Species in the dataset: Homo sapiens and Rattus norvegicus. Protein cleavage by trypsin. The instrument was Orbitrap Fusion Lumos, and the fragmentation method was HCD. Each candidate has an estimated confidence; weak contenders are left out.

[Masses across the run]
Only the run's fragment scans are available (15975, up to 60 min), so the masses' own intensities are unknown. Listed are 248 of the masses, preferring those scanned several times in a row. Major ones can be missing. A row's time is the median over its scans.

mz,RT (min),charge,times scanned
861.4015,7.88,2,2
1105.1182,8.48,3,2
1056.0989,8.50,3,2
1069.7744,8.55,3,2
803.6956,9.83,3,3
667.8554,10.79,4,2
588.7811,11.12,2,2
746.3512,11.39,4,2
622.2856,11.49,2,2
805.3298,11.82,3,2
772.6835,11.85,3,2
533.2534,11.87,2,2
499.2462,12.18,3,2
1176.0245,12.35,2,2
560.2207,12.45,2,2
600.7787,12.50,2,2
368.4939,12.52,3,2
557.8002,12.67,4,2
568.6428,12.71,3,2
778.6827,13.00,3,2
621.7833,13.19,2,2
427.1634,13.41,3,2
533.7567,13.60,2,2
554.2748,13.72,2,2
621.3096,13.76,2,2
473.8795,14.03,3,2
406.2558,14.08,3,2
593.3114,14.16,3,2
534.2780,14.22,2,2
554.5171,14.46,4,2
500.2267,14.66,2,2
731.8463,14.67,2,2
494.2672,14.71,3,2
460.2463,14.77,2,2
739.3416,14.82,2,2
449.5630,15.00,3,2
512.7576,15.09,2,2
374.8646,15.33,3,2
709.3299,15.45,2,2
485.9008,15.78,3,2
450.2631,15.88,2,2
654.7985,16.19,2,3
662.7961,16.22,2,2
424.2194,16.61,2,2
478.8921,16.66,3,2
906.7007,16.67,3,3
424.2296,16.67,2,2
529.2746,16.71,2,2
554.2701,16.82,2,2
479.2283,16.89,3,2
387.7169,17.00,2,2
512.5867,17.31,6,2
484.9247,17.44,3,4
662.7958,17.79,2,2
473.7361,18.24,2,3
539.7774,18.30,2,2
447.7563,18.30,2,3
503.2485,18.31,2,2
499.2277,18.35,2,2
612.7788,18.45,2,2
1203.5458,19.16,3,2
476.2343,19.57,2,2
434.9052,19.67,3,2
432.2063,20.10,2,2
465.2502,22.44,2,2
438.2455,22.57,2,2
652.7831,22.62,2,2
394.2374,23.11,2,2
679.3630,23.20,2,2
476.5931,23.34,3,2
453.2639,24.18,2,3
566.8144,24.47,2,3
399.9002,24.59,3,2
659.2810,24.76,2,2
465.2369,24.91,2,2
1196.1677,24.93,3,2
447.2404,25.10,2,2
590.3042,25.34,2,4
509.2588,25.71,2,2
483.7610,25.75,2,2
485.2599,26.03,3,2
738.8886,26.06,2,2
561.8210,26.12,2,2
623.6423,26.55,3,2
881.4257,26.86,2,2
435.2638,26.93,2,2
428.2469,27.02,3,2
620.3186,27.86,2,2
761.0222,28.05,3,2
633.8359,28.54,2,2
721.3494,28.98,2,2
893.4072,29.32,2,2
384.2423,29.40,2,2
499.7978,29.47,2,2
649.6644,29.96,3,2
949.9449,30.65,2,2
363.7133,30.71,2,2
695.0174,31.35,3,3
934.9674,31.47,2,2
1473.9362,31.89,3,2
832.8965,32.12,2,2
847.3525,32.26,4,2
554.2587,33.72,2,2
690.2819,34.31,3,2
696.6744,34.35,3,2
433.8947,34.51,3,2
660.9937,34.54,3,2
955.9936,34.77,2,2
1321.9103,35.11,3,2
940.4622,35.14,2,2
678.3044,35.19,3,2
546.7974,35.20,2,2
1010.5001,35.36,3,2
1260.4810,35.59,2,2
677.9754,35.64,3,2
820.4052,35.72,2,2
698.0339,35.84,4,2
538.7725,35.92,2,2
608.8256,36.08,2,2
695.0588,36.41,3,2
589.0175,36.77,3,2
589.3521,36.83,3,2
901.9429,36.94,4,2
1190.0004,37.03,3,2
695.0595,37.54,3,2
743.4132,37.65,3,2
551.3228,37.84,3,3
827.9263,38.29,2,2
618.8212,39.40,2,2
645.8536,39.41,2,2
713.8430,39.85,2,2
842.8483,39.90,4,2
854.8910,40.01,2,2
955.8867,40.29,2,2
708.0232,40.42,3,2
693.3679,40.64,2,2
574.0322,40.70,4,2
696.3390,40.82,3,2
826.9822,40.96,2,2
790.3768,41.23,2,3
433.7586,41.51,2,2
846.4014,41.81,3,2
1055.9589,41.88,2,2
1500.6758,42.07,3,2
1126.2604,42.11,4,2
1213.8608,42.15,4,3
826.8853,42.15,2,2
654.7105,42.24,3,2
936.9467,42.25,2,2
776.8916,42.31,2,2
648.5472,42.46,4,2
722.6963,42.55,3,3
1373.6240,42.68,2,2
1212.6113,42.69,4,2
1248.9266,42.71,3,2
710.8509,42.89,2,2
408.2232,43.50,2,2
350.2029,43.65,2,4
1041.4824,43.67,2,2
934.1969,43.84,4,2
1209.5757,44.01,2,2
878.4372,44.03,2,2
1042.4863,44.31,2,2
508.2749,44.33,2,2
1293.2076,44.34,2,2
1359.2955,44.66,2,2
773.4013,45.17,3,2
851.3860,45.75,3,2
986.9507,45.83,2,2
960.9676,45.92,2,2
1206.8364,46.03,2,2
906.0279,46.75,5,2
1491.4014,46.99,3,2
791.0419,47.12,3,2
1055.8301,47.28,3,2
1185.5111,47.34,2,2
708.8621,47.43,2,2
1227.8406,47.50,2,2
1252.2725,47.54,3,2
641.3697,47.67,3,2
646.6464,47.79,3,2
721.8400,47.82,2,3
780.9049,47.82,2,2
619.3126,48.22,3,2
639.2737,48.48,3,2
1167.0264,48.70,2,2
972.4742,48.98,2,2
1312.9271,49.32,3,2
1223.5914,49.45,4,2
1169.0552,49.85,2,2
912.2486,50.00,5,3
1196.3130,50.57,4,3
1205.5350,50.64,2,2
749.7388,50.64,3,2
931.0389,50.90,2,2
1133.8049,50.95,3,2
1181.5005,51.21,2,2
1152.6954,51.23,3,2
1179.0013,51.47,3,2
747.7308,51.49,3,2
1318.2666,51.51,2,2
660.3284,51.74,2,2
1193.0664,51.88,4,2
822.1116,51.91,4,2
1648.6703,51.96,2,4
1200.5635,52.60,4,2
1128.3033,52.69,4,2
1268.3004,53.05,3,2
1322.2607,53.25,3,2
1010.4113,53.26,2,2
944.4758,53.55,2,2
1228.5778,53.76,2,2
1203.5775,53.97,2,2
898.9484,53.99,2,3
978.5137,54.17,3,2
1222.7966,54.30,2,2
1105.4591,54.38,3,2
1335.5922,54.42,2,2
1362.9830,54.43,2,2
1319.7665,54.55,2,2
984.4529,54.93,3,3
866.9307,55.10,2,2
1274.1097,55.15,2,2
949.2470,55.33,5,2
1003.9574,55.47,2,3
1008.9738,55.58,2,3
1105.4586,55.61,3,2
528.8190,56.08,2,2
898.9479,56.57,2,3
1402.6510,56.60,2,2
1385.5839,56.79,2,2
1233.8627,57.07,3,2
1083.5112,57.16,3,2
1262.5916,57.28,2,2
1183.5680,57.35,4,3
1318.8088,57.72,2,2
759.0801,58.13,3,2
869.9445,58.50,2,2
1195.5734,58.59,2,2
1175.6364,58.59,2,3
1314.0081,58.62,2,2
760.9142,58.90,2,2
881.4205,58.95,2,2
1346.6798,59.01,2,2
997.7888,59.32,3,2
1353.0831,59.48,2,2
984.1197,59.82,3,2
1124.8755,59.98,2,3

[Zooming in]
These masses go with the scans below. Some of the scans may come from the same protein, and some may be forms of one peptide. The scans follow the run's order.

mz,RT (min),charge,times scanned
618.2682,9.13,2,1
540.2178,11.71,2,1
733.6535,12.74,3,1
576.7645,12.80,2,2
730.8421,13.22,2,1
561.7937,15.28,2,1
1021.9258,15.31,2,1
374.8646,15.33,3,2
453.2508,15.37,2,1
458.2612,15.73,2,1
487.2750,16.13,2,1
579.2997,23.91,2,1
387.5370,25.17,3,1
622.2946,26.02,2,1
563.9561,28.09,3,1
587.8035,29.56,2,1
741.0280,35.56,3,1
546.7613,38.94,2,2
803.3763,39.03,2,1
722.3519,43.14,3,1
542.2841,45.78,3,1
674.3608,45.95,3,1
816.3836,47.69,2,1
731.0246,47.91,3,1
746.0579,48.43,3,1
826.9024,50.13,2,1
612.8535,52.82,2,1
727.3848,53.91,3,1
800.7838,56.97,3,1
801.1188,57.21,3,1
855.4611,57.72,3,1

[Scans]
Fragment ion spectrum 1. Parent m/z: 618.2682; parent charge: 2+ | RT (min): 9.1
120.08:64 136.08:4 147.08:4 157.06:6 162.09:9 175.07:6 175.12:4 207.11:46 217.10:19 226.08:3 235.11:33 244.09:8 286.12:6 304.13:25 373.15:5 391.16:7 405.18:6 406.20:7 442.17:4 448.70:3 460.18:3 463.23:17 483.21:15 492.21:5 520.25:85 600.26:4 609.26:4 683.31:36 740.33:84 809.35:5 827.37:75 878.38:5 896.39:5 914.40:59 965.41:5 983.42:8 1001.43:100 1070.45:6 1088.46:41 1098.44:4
Proposed peptides:
1) FSSSSGYGGGSSR, probability 0.99
Source protein: Keratin, type I cytoskeletal 9 (KRT9, P35527, Homo sapiens) (or a close relative), a common contaminant
Labelled peaks: 120.08 imm F, 136.08 imm Y, 147.08 int. SS-CO, 157.06 int. SS-H2O, 175.07 int. SS, 175.12 y1, 207.11 a2, 217.10 b2-H2O, 235.11 b2, 304.13 b3-H2O, 391.16 b4-H2O, 405.18 y9-H2O(2+), 406.20 y4, 448.70 y10-H2O(2+), 463.23 y5, 492.21 y11-H2O(2+), 520.25 y6, 609.26 parent-H2O(2+), 683.31 y7, 740.33 y8, 809.35 y9-H2O, 827.37 y9, 896.39 y10-H2O, 914.40 y10, 983.42 y11-H2O, 1001.43 y11, 1070.45 y12-H2O, 1088.46 y12

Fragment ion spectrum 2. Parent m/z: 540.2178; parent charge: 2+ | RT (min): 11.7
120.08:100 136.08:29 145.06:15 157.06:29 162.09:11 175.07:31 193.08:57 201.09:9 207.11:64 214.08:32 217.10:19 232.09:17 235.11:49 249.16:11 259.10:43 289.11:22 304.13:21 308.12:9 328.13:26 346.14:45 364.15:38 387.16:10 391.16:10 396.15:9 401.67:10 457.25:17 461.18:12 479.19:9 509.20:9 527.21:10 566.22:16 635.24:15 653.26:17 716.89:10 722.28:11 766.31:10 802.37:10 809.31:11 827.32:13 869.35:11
Against scan 1, this peptide measures about 156.10 Da lighter. The peaks in common include that scan's b2. Moved by the same mass: that scan's y6 to 364.15 (y5 here), y7 to 527.21 (y6 here).
Proposed peptides:
1) FSSSSGYGGGSS, probability 0.90
Source protein: Keratin, type I cytoskeletal 9 (KRT9, P35527, Homo sapiens) (or a close relative), a common contaminant
Labelled peaks: 120.08 imm F, 136.08 imm Y, 145.06 int. SG, 175.07 y2-H2O, 193.08 y2, 207.11 a2, 217.10 b2-H2O, 232.09 y3-H2O, 235.11 b2, 259.10 int. GGGS, 289.11 y4-H2O, 304.13 b3-H2O, 308.12 int. SGY, 346.14 y5-H2O, 364.15 y5, 391.16 b4-H2O, 509.20 y6-H2O, 527.21 y6, 566.22 y7-H2O, 653.26 y8-H2O, 827.32 y10-H2O, 869.35 b10-H2O

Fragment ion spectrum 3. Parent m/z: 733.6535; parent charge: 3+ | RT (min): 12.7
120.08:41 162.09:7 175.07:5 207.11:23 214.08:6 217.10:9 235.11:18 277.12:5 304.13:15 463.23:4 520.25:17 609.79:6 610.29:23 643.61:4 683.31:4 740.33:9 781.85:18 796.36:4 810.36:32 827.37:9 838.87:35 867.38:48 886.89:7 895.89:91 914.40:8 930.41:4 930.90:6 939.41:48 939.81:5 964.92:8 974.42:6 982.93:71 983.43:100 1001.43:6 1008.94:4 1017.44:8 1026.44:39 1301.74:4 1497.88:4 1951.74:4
Relative to scan 1, the neutral mass is about 963.42 Da heavier. The peaks in common include scan 1's b2, y5, y6, y7, y8, y9, y10 and y11.
Proposed peptides:
1) FSSSGGGGGGGRFSSSSGYGGGSSR, probability 0.99
Source protein: Keratin, type I cytoskeletal 9 (KRT9, P35527, Homo sapiens) (or a close relative), a common contaminant
Labelled peaks: 120.08 imm F, 175.07 int. SS, 207.11 a2, 217.10 b2-H2O, 235.11 b2, 304.13 b3-H2O, 463.23 y5, 520.25 y6, 683.31 y7, 740.33 y8, 781.85 y17(2+), 810.36 y18(2+), 827.37 y9, 838.87 y19(2+), 867.38 y20(2+), 886.89 y21-H2O(2+), 895.89 y21(2+), 914.40 y10, 930.41 y22-H2O(2+), 930.90 y22-NH3(2+), 939.41 y22(2+), 982.93 y23(2+), 983.43 y23(2+) isotope, 1001.43 y11, 1017.44 y24-H2O(2+), 1026.44 y24(2+)

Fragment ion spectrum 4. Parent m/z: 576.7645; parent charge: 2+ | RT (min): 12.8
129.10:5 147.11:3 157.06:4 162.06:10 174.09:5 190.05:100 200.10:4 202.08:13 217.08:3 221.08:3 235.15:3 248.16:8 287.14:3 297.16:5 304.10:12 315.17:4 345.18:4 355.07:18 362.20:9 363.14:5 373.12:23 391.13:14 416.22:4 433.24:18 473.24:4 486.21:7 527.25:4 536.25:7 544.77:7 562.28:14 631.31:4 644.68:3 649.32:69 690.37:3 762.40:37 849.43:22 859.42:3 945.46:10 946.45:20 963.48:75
Proposed peptides:
1) (+42.01)-M(+15.99)NSLSEANTK, probability 0.99
Source protein: Serpin B3 (SERPINB3, P29508, Homo sapiens) (or a close relative)
Labelled peaks: 129.10 y1-H2O, 147.11 y1, 162.06 a1, 174.09 int. NS-CO, 190.05 b1, 202.08 int. NS, 217.08 int. SE, 248.16 y2, 287.14 int. ANT, 297.16 int. NSL-H2O, 304.10 b2, 315.17 int. NSL, 345.18 y3-NH3, 362.20 y3, 363.14 a3, 373.12 b3-H2O, 391.13 b3, 416.22 y4-NH3, 433.24 y4, 473.24 y9-H2O(2+), 486.21 b4-H2O, 527.25 b5-CH4SO, 544.77 parent-CH4SO(2+), 562.28 y5, 631.31 y6-H2O, 649.32 y6, 762.40 y7, 849.43 y8, 945.46 y9-H2O, 946.45 y9-NH3, 963.48 y9

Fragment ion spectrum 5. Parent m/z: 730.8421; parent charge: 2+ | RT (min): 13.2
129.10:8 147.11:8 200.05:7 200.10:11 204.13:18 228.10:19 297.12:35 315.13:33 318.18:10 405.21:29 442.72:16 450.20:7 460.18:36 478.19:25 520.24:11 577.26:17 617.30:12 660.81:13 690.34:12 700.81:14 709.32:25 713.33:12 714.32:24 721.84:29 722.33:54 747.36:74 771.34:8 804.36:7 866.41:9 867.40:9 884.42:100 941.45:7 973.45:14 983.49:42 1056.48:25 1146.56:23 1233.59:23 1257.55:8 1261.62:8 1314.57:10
Proposed peptides:
1) PASSFSHSTPSGNGK, probability 0.80
Source protein: Microtubule-associated protein 1A (MAP1A, P78559, Homo sapiens), if the peptide is right
Labelled peaks: 129.10 y1-H2O, 147.11 y1, 204.13 y2, 318.18 y3, 442.72 y9(2+), 577.26 b6, 714.32 b7, 721.84 parent-H2O(2+), 722.33 parent-NH3(2+), 747.36 y8, 866.41 y9-H2O, 867.40 y9-NH3, 884.42 y9, 1257.55 b13, 1314.57 b14

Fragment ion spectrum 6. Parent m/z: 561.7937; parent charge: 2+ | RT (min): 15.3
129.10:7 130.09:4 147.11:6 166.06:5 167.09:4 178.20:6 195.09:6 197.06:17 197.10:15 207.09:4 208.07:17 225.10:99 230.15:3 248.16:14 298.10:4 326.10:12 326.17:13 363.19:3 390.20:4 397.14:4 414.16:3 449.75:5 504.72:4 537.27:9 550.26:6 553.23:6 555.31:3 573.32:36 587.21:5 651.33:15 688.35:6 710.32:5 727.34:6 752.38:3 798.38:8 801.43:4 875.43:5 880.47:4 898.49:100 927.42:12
Proposed peptides:
1) SHPLDPIDTK, probability 0.99
Source protein: Glutamine--tRNA ligase (Qars1, Q66H61, Rattus norvegicus)
Labelled peaks: 129.10 y1-H2O, 130.09 y1-NH3, 147.11 y1, 197.10 a2, 207.09 b2-H2O, 225.10 b2, 230.15 y2-H2O, 248.16 y2, 326.17 int. PLD, 363.19 y3, 449.75 y8(2+), 550.26 b5, 555.31 y5-H2O, 573.32 y5, 651.33 int. PLDPID, 688.35 y6, 801.43 y7, 875.43 b8, 880.47 y8-H2O, 898.49 y8

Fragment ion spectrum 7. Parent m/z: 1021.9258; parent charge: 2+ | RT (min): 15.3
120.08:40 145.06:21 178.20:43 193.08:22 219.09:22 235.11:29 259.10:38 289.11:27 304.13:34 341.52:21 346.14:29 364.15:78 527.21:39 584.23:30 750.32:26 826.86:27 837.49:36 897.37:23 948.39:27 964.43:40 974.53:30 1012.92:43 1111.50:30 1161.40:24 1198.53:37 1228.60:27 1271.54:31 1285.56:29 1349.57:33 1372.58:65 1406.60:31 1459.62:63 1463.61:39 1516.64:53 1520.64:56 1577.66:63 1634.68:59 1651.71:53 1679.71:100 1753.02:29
Relative to scan 3, the neutral mass is about 156.10 Da lighter. Shared peaks include that scan's b2. Shifted by that mass, divided by the ion's charge: scan 3's y6 to 364.15 (y5 here), y7 to 527.21 (y6 here), y8 to 584.23 (y7 here), y24(2+) to 948.39 (y23(2+) here).
Proposed peptides:
1) FSSSGGGGGGGRFSSSSGYGGGSS, probability 0.99
Source protein: Keratin, type I cytoskeletal 9 (KRT9, P35527, Homo sapiens) (or a close relative), a common contaminant
Labelled peaks: 120.08 imm F, 145.06 int. SG, 193.08 y2, 235.11 b2, 259.10 int. SGGG, 289.11 y4-H2O, 304.13 b3-H2O, 346.14 y5-H2O, 364.15 y5, 527.21 y6, 584.23 y7, 750.32 b18-NH3(2+), 897.37 b21(2+), 948.39 y23(2+), 964.43 b12, 1012.92 parent-H2O(2+), 1111.50 b13, 1198.53 b14, 1285.56 b15, 1349.57 y15, 1372.58 b16, 1406.60 y16, 1459.62 b17, 1463.61 y17, 1516.64 b18, 1520.64 y18, 1577.66 y19, 1634.68 y20, 1651.71 a19, 1679.71 b19

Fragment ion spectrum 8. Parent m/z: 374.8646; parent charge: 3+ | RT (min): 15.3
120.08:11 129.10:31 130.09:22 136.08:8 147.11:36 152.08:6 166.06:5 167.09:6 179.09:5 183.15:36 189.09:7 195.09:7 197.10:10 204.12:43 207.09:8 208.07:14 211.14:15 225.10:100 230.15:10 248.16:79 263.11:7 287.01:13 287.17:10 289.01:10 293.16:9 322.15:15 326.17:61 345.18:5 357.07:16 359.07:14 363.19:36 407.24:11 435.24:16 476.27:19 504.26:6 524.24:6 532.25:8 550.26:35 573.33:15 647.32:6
The same neutral mass as scan 6, in a different charge state and at about the same time. Shared peaks include that scan's b2, b5, y1, y2, y3 and y5.
Proposed peptides:
1) SHPLDPIDTK, probability 0.99
Source protein: Glutamine--tRNA ligase (Qars1, Q66H61, Rattus norvegicus)
Labelled peaks: 129.10 y1-H2O, 130.09 y1-NH3, 147.11 y1, 183.15 int. PL-CO, 197.10 a2, 207.09 b2-H2O, 211.14 int. PL, 225.10 b2, 230.15 y2-H2O, 248.16 y2, 287.17 y5(2+), 322.15 b3, 326.17 int. PLD, 345.18 y3-H2O, 363.19 y3, 407.24 a4, 435.24 b4, 476.27 y4, 532.25 b5-H2O, 550.26 b5, 573.33 y5, 647.32 b6

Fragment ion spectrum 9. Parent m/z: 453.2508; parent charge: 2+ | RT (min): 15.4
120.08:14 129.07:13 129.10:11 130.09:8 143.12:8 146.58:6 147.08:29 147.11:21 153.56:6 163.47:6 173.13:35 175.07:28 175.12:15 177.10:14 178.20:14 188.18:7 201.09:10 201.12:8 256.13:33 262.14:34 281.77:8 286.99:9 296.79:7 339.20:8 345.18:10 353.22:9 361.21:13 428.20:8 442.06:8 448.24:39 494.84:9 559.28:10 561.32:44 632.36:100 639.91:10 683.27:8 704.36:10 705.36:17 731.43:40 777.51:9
Proposed peptides:
1) SSVALSVDK, probability 0.99
Source protein: Microtubule-associated protein 4 (Map4, Q5M7W5, Rattus norvegicus)
Labelled peaks: 129.10 y1-H2O, 130.09 y1-NH3, 147.08 a2, 147.11 y1, 173.13 int. LS-CO, 175.07 b2, 201.12 int. LS, 256.13 b3-H2O, 262.14 y2, 345.18 b4, 361.21 y3, 448.24 y4, 561.32 y5, 632.36 y6, 731.43 y7

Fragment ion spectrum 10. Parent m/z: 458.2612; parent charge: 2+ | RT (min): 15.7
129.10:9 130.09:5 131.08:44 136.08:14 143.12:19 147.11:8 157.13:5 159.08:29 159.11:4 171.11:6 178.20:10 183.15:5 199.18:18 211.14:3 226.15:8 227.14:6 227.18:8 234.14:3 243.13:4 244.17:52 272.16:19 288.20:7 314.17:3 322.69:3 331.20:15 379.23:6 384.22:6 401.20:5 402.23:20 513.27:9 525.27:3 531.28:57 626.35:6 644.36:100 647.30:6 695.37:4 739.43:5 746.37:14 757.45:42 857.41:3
Proposed peptides:
1) SAILEASPK, probability 0.99
Source protein: Ribosome-binding protein 1 (Rrbp1, F1M853, Rattus norvegicus)
Labelled peaks: 129.10 y1-H2O, 130.09 y1-NH3, 131.08 a2, 147.11 y1, 159.08 b2, 199.18 int. IL-CO, 226.15 y2-H2O, 227.14 y2-NH3, 227.18 int. IL, 243.13 int. LE, 244.17 y2, 272.16 b3, 314.17 y3-NH3, 322.69 y6(2+), 331.20 y3, 379.23 y7(2+), 384.22 y4-H2O, 401.20 int. LEAS, 402.23 y4, 513.27 y5-H2O, 531.28 y5, 626.35 y6-H2O, 644.36 y6, 739.43 y7-H2O, 757.45 y7

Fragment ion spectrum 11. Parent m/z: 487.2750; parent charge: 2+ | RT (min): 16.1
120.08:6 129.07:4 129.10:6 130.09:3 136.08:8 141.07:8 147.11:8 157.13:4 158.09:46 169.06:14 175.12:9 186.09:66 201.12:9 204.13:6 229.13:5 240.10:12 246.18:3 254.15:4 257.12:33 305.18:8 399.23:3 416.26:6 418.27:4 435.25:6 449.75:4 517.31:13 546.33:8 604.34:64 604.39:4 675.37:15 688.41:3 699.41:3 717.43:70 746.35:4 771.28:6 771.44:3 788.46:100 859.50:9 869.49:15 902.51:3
Proposed peptides:
1) NAALSTQLR, probability 0.99
Source protein: Glutamine--tRNA ligase (Qars1, Q66H61, Rattus norvegicus)
Labelled peaks: 158.09 a2, 169.06 b2-NH3, 175.12 y1, 186.09 b2, 201.12 int. LS, 229.13 a3, 240.10 b3-NH3, 257.12 b3, 399.23 y3-NH3, 416.26 y3, 517.31 y4, 604.34 y5, 699.41 y6-H2O, 717.43 y6, 771.44 y7-NH3, 788.46 y7, 859.50 y8

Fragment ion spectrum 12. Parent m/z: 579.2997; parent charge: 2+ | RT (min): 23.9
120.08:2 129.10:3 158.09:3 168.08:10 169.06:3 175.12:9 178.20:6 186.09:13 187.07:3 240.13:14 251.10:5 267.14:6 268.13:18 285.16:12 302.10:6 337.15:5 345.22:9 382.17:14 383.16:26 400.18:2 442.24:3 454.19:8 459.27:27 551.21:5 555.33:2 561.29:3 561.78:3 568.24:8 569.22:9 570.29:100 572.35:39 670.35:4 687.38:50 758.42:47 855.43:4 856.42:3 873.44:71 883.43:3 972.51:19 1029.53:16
Proposed peptides:
1) QGVDADINGLR, probability 0.99
Source protein: Keratin, type I cytoskeletal 9 (KRT9, P35527, Homo sapiens) (or a close relative), a common contaminant
Labelled peaks: 158.09 a2, 168.08 b2-H2O, 169.06 b2-NH3, 175.12 y1, 186.09 b2, 187.07 int. DA, 267.14 b3-H2O, 268.13 b3-NH3, 285.16 b3, 302.10 int. DAD, 345.22 y3, 382.17 b4-H2O, 383.16 b4-NH3, 400.18 b4, 442.24 y4-NH3, 454.19 b5-NH3, 459.27 y4, 555.33 y5-NH3, 568.24 b6-H2O, 569.22 b6-NH3, 570.29 parent-H2O(2+), 572.35 y5, 670.35 y6-NH3, 687.38 y6, 758.42 y7, 855.43 y8-H2O, 856.42 y8-NH3, 873.44 y8, 972.51 y9, 1029.53 y10

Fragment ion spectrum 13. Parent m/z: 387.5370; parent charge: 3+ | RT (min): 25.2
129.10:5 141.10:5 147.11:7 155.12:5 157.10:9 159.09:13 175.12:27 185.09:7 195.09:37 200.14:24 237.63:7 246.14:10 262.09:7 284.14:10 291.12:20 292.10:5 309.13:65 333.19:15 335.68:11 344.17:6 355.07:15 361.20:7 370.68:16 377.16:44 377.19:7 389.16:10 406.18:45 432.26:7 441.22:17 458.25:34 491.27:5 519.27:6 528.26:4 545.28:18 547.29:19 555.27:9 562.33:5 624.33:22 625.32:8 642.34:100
Proposed peptides:
1) GHNPLPSPWR, probability 0.99
Source protein: Glutamine--tRNA ligase (Qars1, Q66H61, Rattus norvegicus)
Labelled peaks: 157.10 int. PS-CO, 159.09 imm W, 175.12 y1, 185.09 int. PS, 195.09 b2, 284.14 int. PW, 291.12 b3-H2O, 292.10 b3-NH3, 309.13 b3, 344.17 y2-NH3, 361.20 y2, 389.16 b4-NH3, 406.18 b4, 441.22 y3-NH3, 458.25 y3, 491.27 a5, 519.27 b5, 528.26 y4-NH3, 545.28 y4, 624.33 y5-H2O, 642.34 y5

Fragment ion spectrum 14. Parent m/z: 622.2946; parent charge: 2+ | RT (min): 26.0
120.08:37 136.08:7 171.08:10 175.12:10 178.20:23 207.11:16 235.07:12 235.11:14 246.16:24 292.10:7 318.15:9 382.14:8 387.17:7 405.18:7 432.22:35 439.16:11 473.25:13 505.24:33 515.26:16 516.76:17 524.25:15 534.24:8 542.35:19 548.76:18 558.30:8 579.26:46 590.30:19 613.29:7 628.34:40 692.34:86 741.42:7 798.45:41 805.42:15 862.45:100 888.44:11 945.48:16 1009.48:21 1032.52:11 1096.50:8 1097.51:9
Proposed peptides:
1) FSM(+15.99)GLLM(+15.99)GEAR, probability 0.99
Source protein: Glutamine--tRNA ligase (Qars1, Q66H61, Rattus norvegicus)
Labelled peaks: 120.08 imm F, 175.12 y1, 207.11 a2, 235.07 int. SM(+15.99), 235.11 b2, 246.16 y2, 292.10 int. SM(+15.99)G, 318.15 b3-CH4SO, 382.14 b3, 405.18 int. SM(+15.99)GL, 432.22 y4, 439.16 b4, 473.25 y9-CH4SO(2+), 505.24 y9(2+), 515.26 y5-CH4SO, 516.76 y10-CH4SO(2+), 534.24 b5-H2O, 548.76 y10(2+), 579.26 y5, 590.30 parent-CH4SO(2+), 613.29 parent-H2O(2+), 628.34 y6-CH4SO, 692.34 y6, 741.42 y7-CH4SO, 798.45 y8-CH4SO, 805.42 y7, 862.45 y8, 945.48 y9-CH4SO, 1009.48 y9, 1032.52 y10-CH4SO, 1096.50 y10, 1097.51 y10 isotope

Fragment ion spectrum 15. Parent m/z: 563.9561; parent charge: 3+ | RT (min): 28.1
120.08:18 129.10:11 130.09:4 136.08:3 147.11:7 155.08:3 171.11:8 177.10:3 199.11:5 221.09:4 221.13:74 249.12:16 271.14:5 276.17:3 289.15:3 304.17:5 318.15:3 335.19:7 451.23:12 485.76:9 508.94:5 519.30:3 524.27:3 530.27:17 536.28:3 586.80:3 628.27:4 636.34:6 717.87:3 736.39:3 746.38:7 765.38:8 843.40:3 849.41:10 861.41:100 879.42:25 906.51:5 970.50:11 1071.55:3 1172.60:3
Proposed peptides:
1) TPGYVTTPHTM(+15.99)DLLK, probability 0.99
Source protein: Glutamine--tRNA ligase (Qars1, Q66H61, Rattus norvegicus)
Labelled peaks: 129.10 y1-H2O, 130.09 y1-NH3, 136.08 imm Y, 147.11 y1, 171.11 a2, 199.11 b2, 485.76 y8(2+), 530.27 y14(3+), 536.28 y9(2+), 586.80 y10(2+), 636.34 y11(2+), 717.87 y12(2+), 736.39 y6, 746.38 y13(2+), 906.51 y8-CH4SO, 970.50 y8, 1071.55 y9, 1172.60 y10

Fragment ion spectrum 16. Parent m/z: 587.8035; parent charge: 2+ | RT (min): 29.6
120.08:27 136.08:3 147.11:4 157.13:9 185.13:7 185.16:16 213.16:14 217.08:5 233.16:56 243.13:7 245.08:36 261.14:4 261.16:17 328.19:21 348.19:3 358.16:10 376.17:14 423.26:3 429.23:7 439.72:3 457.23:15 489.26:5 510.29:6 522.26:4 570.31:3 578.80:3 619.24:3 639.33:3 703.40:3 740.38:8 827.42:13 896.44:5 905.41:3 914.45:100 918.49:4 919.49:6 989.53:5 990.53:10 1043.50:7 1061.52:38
Proposed peptides:
1) IFSSTESYLK, probability 0.99
Source protein: Nuclear cap-binding protein subunit 1 (Ncbp1, Q56A27, Rattus norvegicus)
Labelled peaks: 120.08 imm F, 136.08 imm Y, 147.11 y1, 217.08 int. ES, 233.16 a2, 261.16 b2, 348.19 b3, 423.26 y3, 510.29 y4, 522.26 y9-H2O(2+), 578.80 parent-H2O(2+), 639.33 y5, 740.38 y6, 827.42 y7, 896.44 y8-H2O, 914.45 y8, 1043.50 y9-H2O, 1061.52 y9

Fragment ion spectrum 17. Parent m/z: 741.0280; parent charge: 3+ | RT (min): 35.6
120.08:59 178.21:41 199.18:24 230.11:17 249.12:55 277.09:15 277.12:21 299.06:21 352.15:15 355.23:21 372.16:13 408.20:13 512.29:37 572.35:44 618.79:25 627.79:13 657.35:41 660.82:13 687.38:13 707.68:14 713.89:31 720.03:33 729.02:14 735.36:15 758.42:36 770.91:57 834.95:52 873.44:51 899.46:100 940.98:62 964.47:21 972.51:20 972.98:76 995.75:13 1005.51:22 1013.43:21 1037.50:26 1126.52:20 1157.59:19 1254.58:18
Against scan 12, this peptide measures about 1063.48 Da heavier. Recurring here: that scan's y5, y6, y7, y8 and y9.
Proposed peptides:
1) FEM(+15.99)EQNLRQGVDADINGLR, probability 0.99
Source protein: Keratin, type I cytoskeletal 9 (KRT9, P35527, Homo sapiens) (or a close relative), a common contaminant
Labelled peaks: 120.08 imm F, 249.12 a2, 277.09 int. EM(+15.99), 277.12 b2, 572.35 y5, 657.35 y12(2+), 687.38 y6, 713.89 y13(2+), 758.42 y7, 770.91 y14(2+), 834.95 y15(2+), 873.44 y8, 899.46 y16(2+), 940.98 y17-CH4SO(2+), 964.47 y17-NH3(2+), 972.51 y9, 972.98 y17(2+), 1005.51 y18-CH4SO(2+), 1037.50 y18(2+), 1157.59 y11

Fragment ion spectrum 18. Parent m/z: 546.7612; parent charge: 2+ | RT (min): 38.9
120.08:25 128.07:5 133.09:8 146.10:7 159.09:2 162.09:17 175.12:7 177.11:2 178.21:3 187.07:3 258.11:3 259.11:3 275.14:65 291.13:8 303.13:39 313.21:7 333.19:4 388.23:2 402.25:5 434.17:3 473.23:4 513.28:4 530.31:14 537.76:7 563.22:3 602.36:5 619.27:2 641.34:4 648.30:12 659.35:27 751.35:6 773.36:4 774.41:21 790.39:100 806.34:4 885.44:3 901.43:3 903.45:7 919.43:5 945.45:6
Proposed peptides:
1) (+26.02)-FEMEQNLR, probability 0.85
Source protein: Keratin, type I cytoskeletal 9 (KRT9, P35527, Homo sapiens) (or a close relative), a common contaminant
Labelled peaks: 120.08 imm F, 146.10 a1, 175.12 y1, 258.11 int. EQ, 275.14 a2, 303.13 b2, 402.25 y3, 434.17 b3, 513.28 y4-NH3, 530.31 y4, 537.76 parent-H2O(2+), 563.22 b4, 641.34 y5-H2O, 659.35 y5, 773.36 y6-NH3, 790.39 y6, 901.43 y7-H2O, 919.43 y7

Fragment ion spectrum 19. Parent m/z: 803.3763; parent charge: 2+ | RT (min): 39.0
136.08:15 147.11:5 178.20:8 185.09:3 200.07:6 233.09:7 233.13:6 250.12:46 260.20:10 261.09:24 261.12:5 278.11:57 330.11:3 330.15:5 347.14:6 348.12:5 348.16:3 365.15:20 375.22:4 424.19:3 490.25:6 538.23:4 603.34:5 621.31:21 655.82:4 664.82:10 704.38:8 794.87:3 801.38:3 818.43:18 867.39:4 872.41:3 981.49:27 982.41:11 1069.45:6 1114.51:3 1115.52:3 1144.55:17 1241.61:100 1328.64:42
Proposed peptides:
1) NYSPYYNTIDDLK, probability 0.99
Source protein: Keratin, type I cytoskeletal 9 (KRT9, P35527, Homo sapiens) (or a close relative), a common contaminant
Labelled peaks: 136.08 imm Y, 147.11 y1, 185.09 int. SP, 233.13 int. PY-CO, 250.12 a2, 260.20 y2, 261.09 b2-NH3, 261.12 int. PY, 278.11 b2, 330.15 int. YSP-H2O, 347.14 b3-H2O, 348.12 b3-NH3, 348.16 int. YSP, 365.15 b3, 375.22 y3, 424.19 int. PYY, 490.25 y4, 538.23 int. PYYN, 603.34 y5, 621.31 y10(2+), 655.82 y11-H2O(2+), 664.82 y11(2+), 704.38 y6, 818.43 y7, 981.49 y8, 1144.55 y9, 1241.61 y10, 1328.64 y11

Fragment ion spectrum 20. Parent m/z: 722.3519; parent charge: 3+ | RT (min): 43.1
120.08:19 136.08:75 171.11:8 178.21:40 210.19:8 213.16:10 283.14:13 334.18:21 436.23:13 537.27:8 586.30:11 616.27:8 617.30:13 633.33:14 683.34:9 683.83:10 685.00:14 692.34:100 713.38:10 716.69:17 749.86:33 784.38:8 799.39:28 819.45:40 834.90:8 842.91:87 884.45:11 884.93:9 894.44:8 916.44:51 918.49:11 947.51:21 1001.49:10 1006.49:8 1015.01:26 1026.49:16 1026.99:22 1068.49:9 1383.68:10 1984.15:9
Proposed peptides:
1) LGYFSVDPDSHQGQVVFNR, probability 0.99
Source protein: Glutamine--tRNA ligase (Qars1, Q66H61, Rattus norvegicus)
Labelled peaks: 120.08 imm F, 136.08 imm Y, 171.11 b2, 334.18 b3, 436.23 y3, 586.30 y10(2+), 683.34 y12-H2O(2+), 683.83 y12-NH3(2+), 692.34 y12(2+), 749.86 y13(2+), 799.39 y14(2+), 819.45 y7, 842.91 y15(2+), 916.44 y16(2+), 947.51 y8, 1026.49 y18(2+), 1026.99 y18(2+) isotope, 1383.68 y12

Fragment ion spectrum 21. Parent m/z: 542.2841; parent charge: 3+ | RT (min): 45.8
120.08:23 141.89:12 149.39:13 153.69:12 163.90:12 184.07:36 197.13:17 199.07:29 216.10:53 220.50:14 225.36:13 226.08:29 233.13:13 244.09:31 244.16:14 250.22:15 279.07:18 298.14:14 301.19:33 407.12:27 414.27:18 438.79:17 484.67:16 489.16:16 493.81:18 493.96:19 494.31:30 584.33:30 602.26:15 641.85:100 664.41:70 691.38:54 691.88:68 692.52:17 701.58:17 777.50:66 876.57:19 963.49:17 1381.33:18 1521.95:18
Proposed peptides:
1) NEVDM(+31.99)QVLHLLGPK, probability 0.90
Source protein: Glutamine--tRNA ligase (Qars1, Q66H61, Rattus norvegicus)
Labelled peaks: 216.10 a2, 226.08 b2-H2O, 244.09 b2, 244.16 y2, 279.07 int. DM(+31.99), 301.19 y3, 407.12 int. DM(+31.99)Q, 414.27 y4, 438.79 y8(2+), 494.31 y9-NH3(2+), 584.33 y10(2+), 641.85 y11(2+), 664.41 y6, 691.38 y12(2+), 691.88 y12(2+) isotope, 777.50 y7, 876.57 y8

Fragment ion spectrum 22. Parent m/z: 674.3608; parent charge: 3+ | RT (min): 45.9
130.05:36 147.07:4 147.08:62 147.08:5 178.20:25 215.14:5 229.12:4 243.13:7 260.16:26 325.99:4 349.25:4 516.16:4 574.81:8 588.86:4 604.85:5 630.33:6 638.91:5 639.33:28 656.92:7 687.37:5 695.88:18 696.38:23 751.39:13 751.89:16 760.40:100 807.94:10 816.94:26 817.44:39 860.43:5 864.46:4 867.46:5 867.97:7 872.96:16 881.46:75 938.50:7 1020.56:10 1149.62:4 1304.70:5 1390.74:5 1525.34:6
Proposed peptides:
1) EVTQLRHGVQELEIELQ, probability 0.99
Source protein: Keratin, type I cytoskeletal 9 (KRT9, P35527, Homo sapiens) (or a close relative), a common contaminant
Labelled peaks: 130.05 y1-NH3, 147.08 y1, 229.12 b2, 243.13 y2-NH3, 260.16 y2, 574.81 b10(2+), 630.33 b11-H2O(2+), 639.33 b11(2+), 687.37 b12-NH3(2+), 695.88 b12(2+), 696.38 b12(2+) isotope, 751.39 b13-H2O(2+), 751.89 b13-H2O(2+) isotope, 760.40 b13(2+), 807.94 b14-H2O(2+), 816.94 b14(2+), 817.44 b14(2+) isotope, 864.46 b7, 881.46 b15(2+), 1020.56 b9, 1390.74 b12

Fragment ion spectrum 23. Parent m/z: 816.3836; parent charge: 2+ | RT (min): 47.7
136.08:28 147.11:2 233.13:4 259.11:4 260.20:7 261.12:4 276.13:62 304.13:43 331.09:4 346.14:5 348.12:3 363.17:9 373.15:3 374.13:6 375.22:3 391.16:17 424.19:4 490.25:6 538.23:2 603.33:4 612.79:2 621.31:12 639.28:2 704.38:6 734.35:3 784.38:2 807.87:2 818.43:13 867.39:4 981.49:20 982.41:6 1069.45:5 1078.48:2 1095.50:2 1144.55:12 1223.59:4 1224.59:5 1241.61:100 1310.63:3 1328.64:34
Relative to scan 19, this peptide measures about 26.01 Da heavier. Shared peaks include that scan's y5, y6, y7, y8, y9, y10, y10(2+) and y11. Moved by the same mass: that scan's b2 to 304.13, b3 to 391.16.
Proposed peptides:
1) (+26.02)-NYSPYYNTIDDLK, probability 0.85
Source protein: Keratin, type I cytoskeletal 9 (KRT9, P35527, Homo sapiens) (or a close relative), a common contaminant
Labelled peaks: 136.08 imm Y, 147.11 y1, 233.13 int. PY-CO, 260.20 y2, 261.12 int. PY, 276.13 a2, 304.13 b2, 363.17 a3, 373.15 b3-H2O, 374.13 b3-NH3, 375.22 y3, 391.16 b3, 424.19 int. PYY, 490.25 y4, 538.23 int. PYYN, 603.33 y5, 612.79 y10-NH3(2+), 621.31 y10(2+), 639.28 int. PYYNT, 704.38 y6, 807.87 parent-NH3(2+), 818.43 y7, 981.49 y8, 1144.55 y9, 1223.59 y10-H2O, 1224.59 y10-NH3, 1241.61 y10, 1310.63 y11-H2O, 1328.64 y11

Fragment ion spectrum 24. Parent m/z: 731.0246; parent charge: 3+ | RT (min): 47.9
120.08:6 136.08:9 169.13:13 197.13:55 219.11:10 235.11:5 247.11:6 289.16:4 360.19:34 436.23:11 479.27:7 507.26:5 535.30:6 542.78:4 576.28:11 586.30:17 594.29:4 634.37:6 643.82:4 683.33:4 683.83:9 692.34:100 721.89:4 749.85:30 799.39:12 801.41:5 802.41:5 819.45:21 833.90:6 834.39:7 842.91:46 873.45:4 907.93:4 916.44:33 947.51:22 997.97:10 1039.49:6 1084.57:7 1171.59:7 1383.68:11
Relative to scan 20, this peptide measures about 26.02 Da heavier. The peaks in common include that scan's y8, y10(2+), y12, y12(2+), y13(2+), y14(2+), y15(2+) and y16(2+). Moved by the same mass: that scan's b2 to 197.13, b3 to 360.19.
Proposed peptides:
1) (+26.02)-LGYFSVDPDSHQGQVVFNR, probability 0.80
Source protein: Glutamine--tRNA ligase (Qars1, Q66H61, Rattus norvegicus), if the peptide is right
Labelled peaks: 120.08 imm F, 136.08 imm Y, 169.13 a2, 197.13 b2, 235.11 int. FS, 289.16 y2, 360.19 b3, 436.23 y3, 479.27 a4, 507.26 b4, 535.30 y4, 542.78 y9(2+), 576.28 b5-H2O, 586.30 y10(2+), 594.29 b5, 634.37 y5, 643.82 y11(2+), 683.33 y12-H2O(2+), 683.83 y12-NH3(2+), 692.34 y12(2+), 749.85 y13(2+), 799.39 y14(2+), 819.45 y7, 833.90 y15-H2O(2+), 834.39 y15-NH3(2+), 842.91 y15(2+), 907.93 y16-NH3(2+), 916.44 y16(2+), 947.51 y8, 997.97 y17(2+), 1084.57 y9, 1171.59 y10, 1383.68 y12

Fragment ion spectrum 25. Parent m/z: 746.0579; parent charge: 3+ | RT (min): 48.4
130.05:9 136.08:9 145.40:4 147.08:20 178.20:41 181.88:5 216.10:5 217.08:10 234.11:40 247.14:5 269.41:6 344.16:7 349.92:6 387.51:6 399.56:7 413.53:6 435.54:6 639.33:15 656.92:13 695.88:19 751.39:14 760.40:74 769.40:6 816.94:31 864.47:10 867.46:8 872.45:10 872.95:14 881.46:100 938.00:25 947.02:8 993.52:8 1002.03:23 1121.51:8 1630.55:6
Compared with scan 22, the neutral mass is about 215.09 Da heavier. The peaks in common include scan 22's b7, b11(2+), b12(2+), b13(2+), b14(2+), b15(2+) and y1.
Proposed peptides:
1) EVTQLRHGVQELEIELQSQ, probability 0.99
Source protein: Keratin, type I cytoskeletal 9 (KRT9, P35527, Homo sapiens) (or a close relative), a common contaminant
Labelled peaks: 130.05 y1-NH3, 147.08 y1, 216.10 y2-H2O, 217.08 y2-NH3, 234.11 y2, 344.16 y3-H2O, 639.33 b11(2+), 695.88 b12(2+), 751.39 b13-H2O(2+), 760.40 b13(2+), 816.94 b14(2+), 864.47 b7, 872.45 b15-H2O(2+), 872.95 b15-NH3(2+), 881.46 b15(2+), 938.00 b16(2+), 993.52 b17-NH3(2+), 1002.03 b17(2+)

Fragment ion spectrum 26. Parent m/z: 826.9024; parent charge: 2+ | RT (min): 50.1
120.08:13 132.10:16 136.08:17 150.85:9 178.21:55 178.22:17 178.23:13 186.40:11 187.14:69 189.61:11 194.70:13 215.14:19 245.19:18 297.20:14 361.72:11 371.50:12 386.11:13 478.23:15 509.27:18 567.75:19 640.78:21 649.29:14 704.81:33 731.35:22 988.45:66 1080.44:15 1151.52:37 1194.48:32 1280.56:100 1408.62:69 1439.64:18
Proposed peptides:
1) TLNDMRQEYEQLI, probability 0.99
Source protein: Keratin, type I cytoskeletal 9 (KRT9, P35527, Homo sapiens) (or a close relative), a common contaminant
Labelled peaks: 132.10 y1, 136.08 imm Y, 187.14 a2, 215.14 b2, 245.19 y2, 567.75 b9-NH3(2+), 640.78 b10(2+), 704.81 b11(2+), 731.35 b6, 988.45 b8, 1151.52 b9, 1280.56 b10, 1408.62 b11

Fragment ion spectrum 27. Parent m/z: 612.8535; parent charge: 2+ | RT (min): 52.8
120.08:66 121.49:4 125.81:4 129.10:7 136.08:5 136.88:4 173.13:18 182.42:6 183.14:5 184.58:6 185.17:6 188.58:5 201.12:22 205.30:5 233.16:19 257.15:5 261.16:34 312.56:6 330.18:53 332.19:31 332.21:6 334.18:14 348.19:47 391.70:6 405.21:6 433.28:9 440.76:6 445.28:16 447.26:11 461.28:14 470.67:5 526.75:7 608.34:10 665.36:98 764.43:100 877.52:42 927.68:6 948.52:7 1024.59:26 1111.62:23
Proposed peptides:
1) LSFLVGYIANK, probability 0.99
Source protein: Glutamine--tRNA ligase (Qars1, Q66H61, Rattus norvegicus)
Labelled peaks: 120.08 imm F, 129.10 y1-H2O, 136.08 imm Y, 173.13 a2, 201.12 b2, 261.16 y2, 330.18 b3-H2O, 332.19 y3, 334.18 int. GYI, 348.19 b3, 405.21 int. GYIA, 433.28 a4, 445.28 y4, 447.26 int. SFLV, 461.28 b4, 608.34 y5, 665.36 y6, 764.43 y7, 877.52 y8, 1024.59 y9, 1111.62 y10

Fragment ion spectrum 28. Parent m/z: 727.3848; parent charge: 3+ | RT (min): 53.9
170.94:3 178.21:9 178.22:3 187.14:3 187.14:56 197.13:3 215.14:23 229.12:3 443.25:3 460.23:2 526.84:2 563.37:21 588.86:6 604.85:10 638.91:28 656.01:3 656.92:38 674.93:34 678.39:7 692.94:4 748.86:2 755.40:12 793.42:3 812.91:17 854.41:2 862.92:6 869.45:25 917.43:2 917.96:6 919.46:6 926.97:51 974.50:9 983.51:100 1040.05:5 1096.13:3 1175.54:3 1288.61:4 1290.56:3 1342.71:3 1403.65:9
Proposed peptides:
1) TLLDIDNTRMTLDDFRIK, probability 0.99
Source protein: Keratin, type I cytoskeletal 9 (KRT9, P35527, Homo sapiens) (or a close relative), a common contaminant
Labelled peaks: 187.14 a2, 197.13 b2-H2O, 215.14 b2, 229.12 int. LD, 443.25 b4, 563.37 y4, 656.01 y16(3+), 678.39 y5, 755.40 y12(2+), 793.42 y6, 812.91 y13(2+), 869.45 y14(2+), 917.96 y15-H2O(2+), 926.97 y15(2+), 974.50 y16-H2O(2+), 983.51 y16(2+), 1040.05 y17(2+)

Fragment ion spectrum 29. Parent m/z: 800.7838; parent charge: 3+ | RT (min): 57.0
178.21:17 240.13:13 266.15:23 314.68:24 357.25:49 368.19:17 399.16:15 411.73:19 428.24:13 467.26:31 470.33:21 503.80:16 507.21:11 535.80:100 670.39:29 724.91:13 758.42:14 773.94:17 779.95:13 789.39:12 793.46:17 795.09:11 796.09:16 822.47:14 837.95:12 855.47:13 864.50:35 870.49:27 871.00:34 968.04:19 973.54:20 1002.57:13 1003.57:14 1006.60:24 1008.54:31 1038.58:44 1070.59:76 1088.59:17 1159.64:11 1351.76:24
Proposed peptides:
1) AGVPAAPPPPPPPLAPPLIM(+15.99)ENLK, probability 0.90
Source protein: Leiomodin-1 (Lmod1, A0A0G2K0D3, Rattus norvegicus)
Labelled peaks: 240.13 int. PAA, 266.15 int. APP, 467.26 b6, 503.80 y9-CH4SO(2+), 535.80 y9(2+), 724.91 y13(2+), 758.42 b9, 855.47 b10, 870.49 y16(2+), 871.00 y16(2+) isotope, 973.54 y8, 1006.60 y9-CH4SO, 1038.58 y20(2+), 1070.59 y9, 1351.76 y12

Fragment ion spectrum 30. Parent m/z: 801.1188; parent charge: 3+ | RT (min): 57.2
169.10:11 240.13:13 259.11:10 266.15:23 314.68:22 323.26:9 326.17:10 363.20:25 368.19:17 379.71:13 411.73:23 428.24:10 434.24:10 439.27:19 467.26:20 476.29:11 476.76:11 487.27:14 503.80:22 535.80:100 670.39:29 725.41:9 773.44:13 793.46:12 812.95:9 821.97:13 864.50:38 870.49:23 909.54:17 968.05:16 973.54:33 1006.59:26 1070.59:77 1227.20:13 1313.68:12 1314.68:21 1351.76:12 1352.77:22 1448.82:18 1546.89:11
Proposed peptides:
1) AGVPAAPPPPPPPLAPPLIM(+15.99)ENLK selected as M+1, probability 0.90
Source protein: Leiomodin-1 (Lmod1, A0A0G2K0D3, Rattus norvegicus)
Labelled peaks: 169.10 int. PA, 240.13 int. PAA, 266.15 int. APP, 363.20 int. APPP, 434.24 int. PAAPP, 439.27 a6, 467.26 b6, 476.29 int. PPPLA, 487.27 y8(2+), 503.80 y9-CH4SO(2+), 535.80 y9(2+), 773.44 y14(2+), 821.97 y15(2+), 870.49 y16(2+), 909.54 y8-CH4SO, 973.54 y8, 1006.59 y9-CH4SO, 1070.59 y9, 1351.76 y12, 1352.77 y12 isotope, 1448.82 y13

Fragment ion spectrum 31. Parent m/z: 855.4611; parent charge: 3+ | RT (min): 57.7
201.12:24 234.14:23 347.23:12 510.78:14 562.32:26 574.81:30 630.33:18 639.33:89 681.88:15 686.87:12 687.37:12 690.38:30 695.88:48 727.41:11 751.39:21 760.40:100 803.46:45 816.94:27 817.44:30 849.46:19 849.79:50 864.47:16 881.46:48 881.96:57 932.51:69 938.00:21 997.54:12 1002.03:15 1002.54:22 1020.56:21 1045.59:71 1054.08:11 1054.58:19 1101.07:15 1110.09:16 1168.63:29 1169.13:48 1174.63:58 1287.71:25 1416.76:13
Relative to scan 25, this peptide measures about 328.21 Da heavier. Recurring here: that scan's b7, b11(2+), b12(2+), b13(2+), b14(2+), b15(2+), b16(2+) and b17(2+). Shifted by that mass: scan 25's y2 to 562.32 (y5 here).
Proposed peptides:
1) EVTQLRHGVQELEIELQSQLSK, probability 0.99
Source protein: Keratin, type I cytoskeletal 9 (KRT9, P35527, Homo sapiens) (or a close relative), a common contaminant
Labelled peaks: 201.12 a2, 234.14 y2, 347.23 y3, 510.78 b9(2+), 562.32 y5, 574.81 b10(2+), 630.33 b11-H2O(2+), 639.33 b11(2+), 686.87 b12-H2O(2+), 687.37 b12-H2O(2+) isotope, 690.38 y6, 695.88 b12(2+), 727.41 b6, 751.39 b13-H2O(2+), 760.40 b13(2+), 803.46 y7, 816.94 b14(2+), 817.44 b14(2+) isotope, 849.46 parent-H2O(3+), 849.79 parent-NH3(3+), 864.47 b7, 881.46 b15(2+), 881.96 b15(2+) isotope, 932.51 y8, 938.00 b16(2+), 997.54 y17(2+), 1002.03 b17(2+), 1002.54 b17(2+) isotope, 1020.56 b9, 1045.59 y9, 1054.08 y18(2+), 1054.58 y18(2+) isotope, 1101.07 b19-NH3(2+), 1168.63 y20(2+), 1169.13 y20(2+) isotope, 1174.63 y10, 1287.71 y11, 1416.76 y12

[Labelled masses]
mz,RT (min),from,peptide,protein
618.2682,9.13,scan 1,FSSSSGYGGGSSR,"KRT9 of Homo sapiens (or a close relative), a contaminant"
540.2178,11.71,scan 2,FSSSSGYGGGSS,"KRT9 of Homo sapiens (or a close relative), a contaminant"
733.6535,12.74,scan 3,FSSSGGGGGGGRFSSSSGYGGGSSR,"KRT9 of Homo sapiens (or a close relative), a contaminant"
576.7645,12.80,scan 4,(+42.01)-M(+15.99)NSLSEANTK,SERPINB3 (or a close relative)
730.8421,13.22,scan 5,PASSFSHSTPSGNGK (uncertain),"MAP1A, if the peptide is right"
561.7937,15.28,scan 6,SHPLDPIDTK,Qars1
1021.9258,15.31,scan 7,FSSSGGGGGGGRFSSSSGYGGGSS,"KRT9 of Homo sapiens (or a close relative), a contaminant"
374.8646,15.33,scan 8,SHPLDPIDTK,Qars1
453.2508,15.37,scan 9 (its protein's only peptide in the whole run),SSVALSVDK,Map4 (rests on one peptide)
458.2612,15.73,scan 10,SAILEASPK,Rrbp1
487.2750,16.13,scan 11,NAALSTQLR,Qars1
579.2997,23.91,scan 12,QGVDADINGLR,"KRT9 of Homo sapiens (or a close relative), a contaminant"
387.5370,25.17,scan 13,GHNPLPSPWR,Qars1
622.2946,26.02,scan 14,FSM(+15.99)GLLM(+15.99)GEAR,Qars1
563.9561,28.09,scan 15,TPGYVTTPHTM(+15.99)DLLK,Qars1
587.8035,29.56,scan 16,IFSSTESYLK,Ncbp1
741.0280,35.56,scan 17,FEM(+15.99)EQNLRQGVDADINGLR,"KRT9 of Homo sapiens (or a close relative), a contaminant"
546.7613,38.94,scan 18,(+26.02)-FEMEQNLR,"KRT9 of Homo sapiens (or a close relative), a contaminant"
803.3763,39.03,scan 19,NYSPYYNTIDDLK,"KRT9 of Homo sapiens (or a close relative), a contaminant"
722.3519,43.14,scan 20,LGYFSVDPDSHQGQVVFNR,Qars1
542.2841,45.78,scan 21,NEVDM(+31.99)QVLHLLGPK,Qars1
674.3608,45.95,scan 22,EVTQLRHGVQELEIELQ,"KRT9 of Homo sapiens (or a close relative), a contaminant"
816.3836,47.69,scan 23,(+26.02)-NYSPYYNTIDDLK,"KRT9 of Homo sapiens (or a close relative), a contaminant"
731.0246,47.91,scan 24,(+26.02)-LGYFSVDPDSHQGQVVFNR (uncertain),"Qars1, if the peptide is right"
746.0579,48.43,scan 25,EVTQLRHGVQELEIELQSQ,"KRT9 of Homo sapiens (or a close relative), a contaminant"
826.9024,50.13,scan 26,TLNDMRQEYEQLI,"KRT9 of Homo sapiens (or a close relative), a contaminant"
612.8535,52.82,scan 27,LSFLVGYIANK,Qars1
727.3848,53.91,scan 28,TLLDIDNTRMTLDDFRIK,"KRT9 of Homo sapiens (or a close relative), a contaminant"
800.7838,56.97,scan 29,AGVPAAPPPPPPPLAPPLIM(+15.99)ENLK,Lmod1
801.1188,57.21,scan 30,AGVPAAPPPPPPPLAPPLIM(+15.99)ENLK selected as M+1,Lmod1
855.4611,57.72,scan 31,EVTQLRHGVQELEIELQSQLSK,"KRT9 of Homo sapiens (or a close relative), a contaminant"

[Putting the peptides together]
- Scans 1, 2, 3, 7, 12, 17, 18, 19, 22, 23, 25, 26, 28 and 31: 13 peptides of Keratin, type I cytoskeletal 9 (KRT9, P35527, Homo sapiens), a common contaminant. These scans cover residues 35-59, 200-212, 225-261, 322-334 and 369-390 of its 623 residues.
- Scans 6, 8, 11, 13, 14, 15, 20, 21 and 27: 8 peptides of Glutamine--tRNA ligase (Qars1, Q66H61, Rattus norvegicus). These scans cover residues 26-34, 69-79, 96-105, 144-154, 167-180, 240-254, 367-376 and 746-764 of its 775 residues. Scan 24 may belong here too.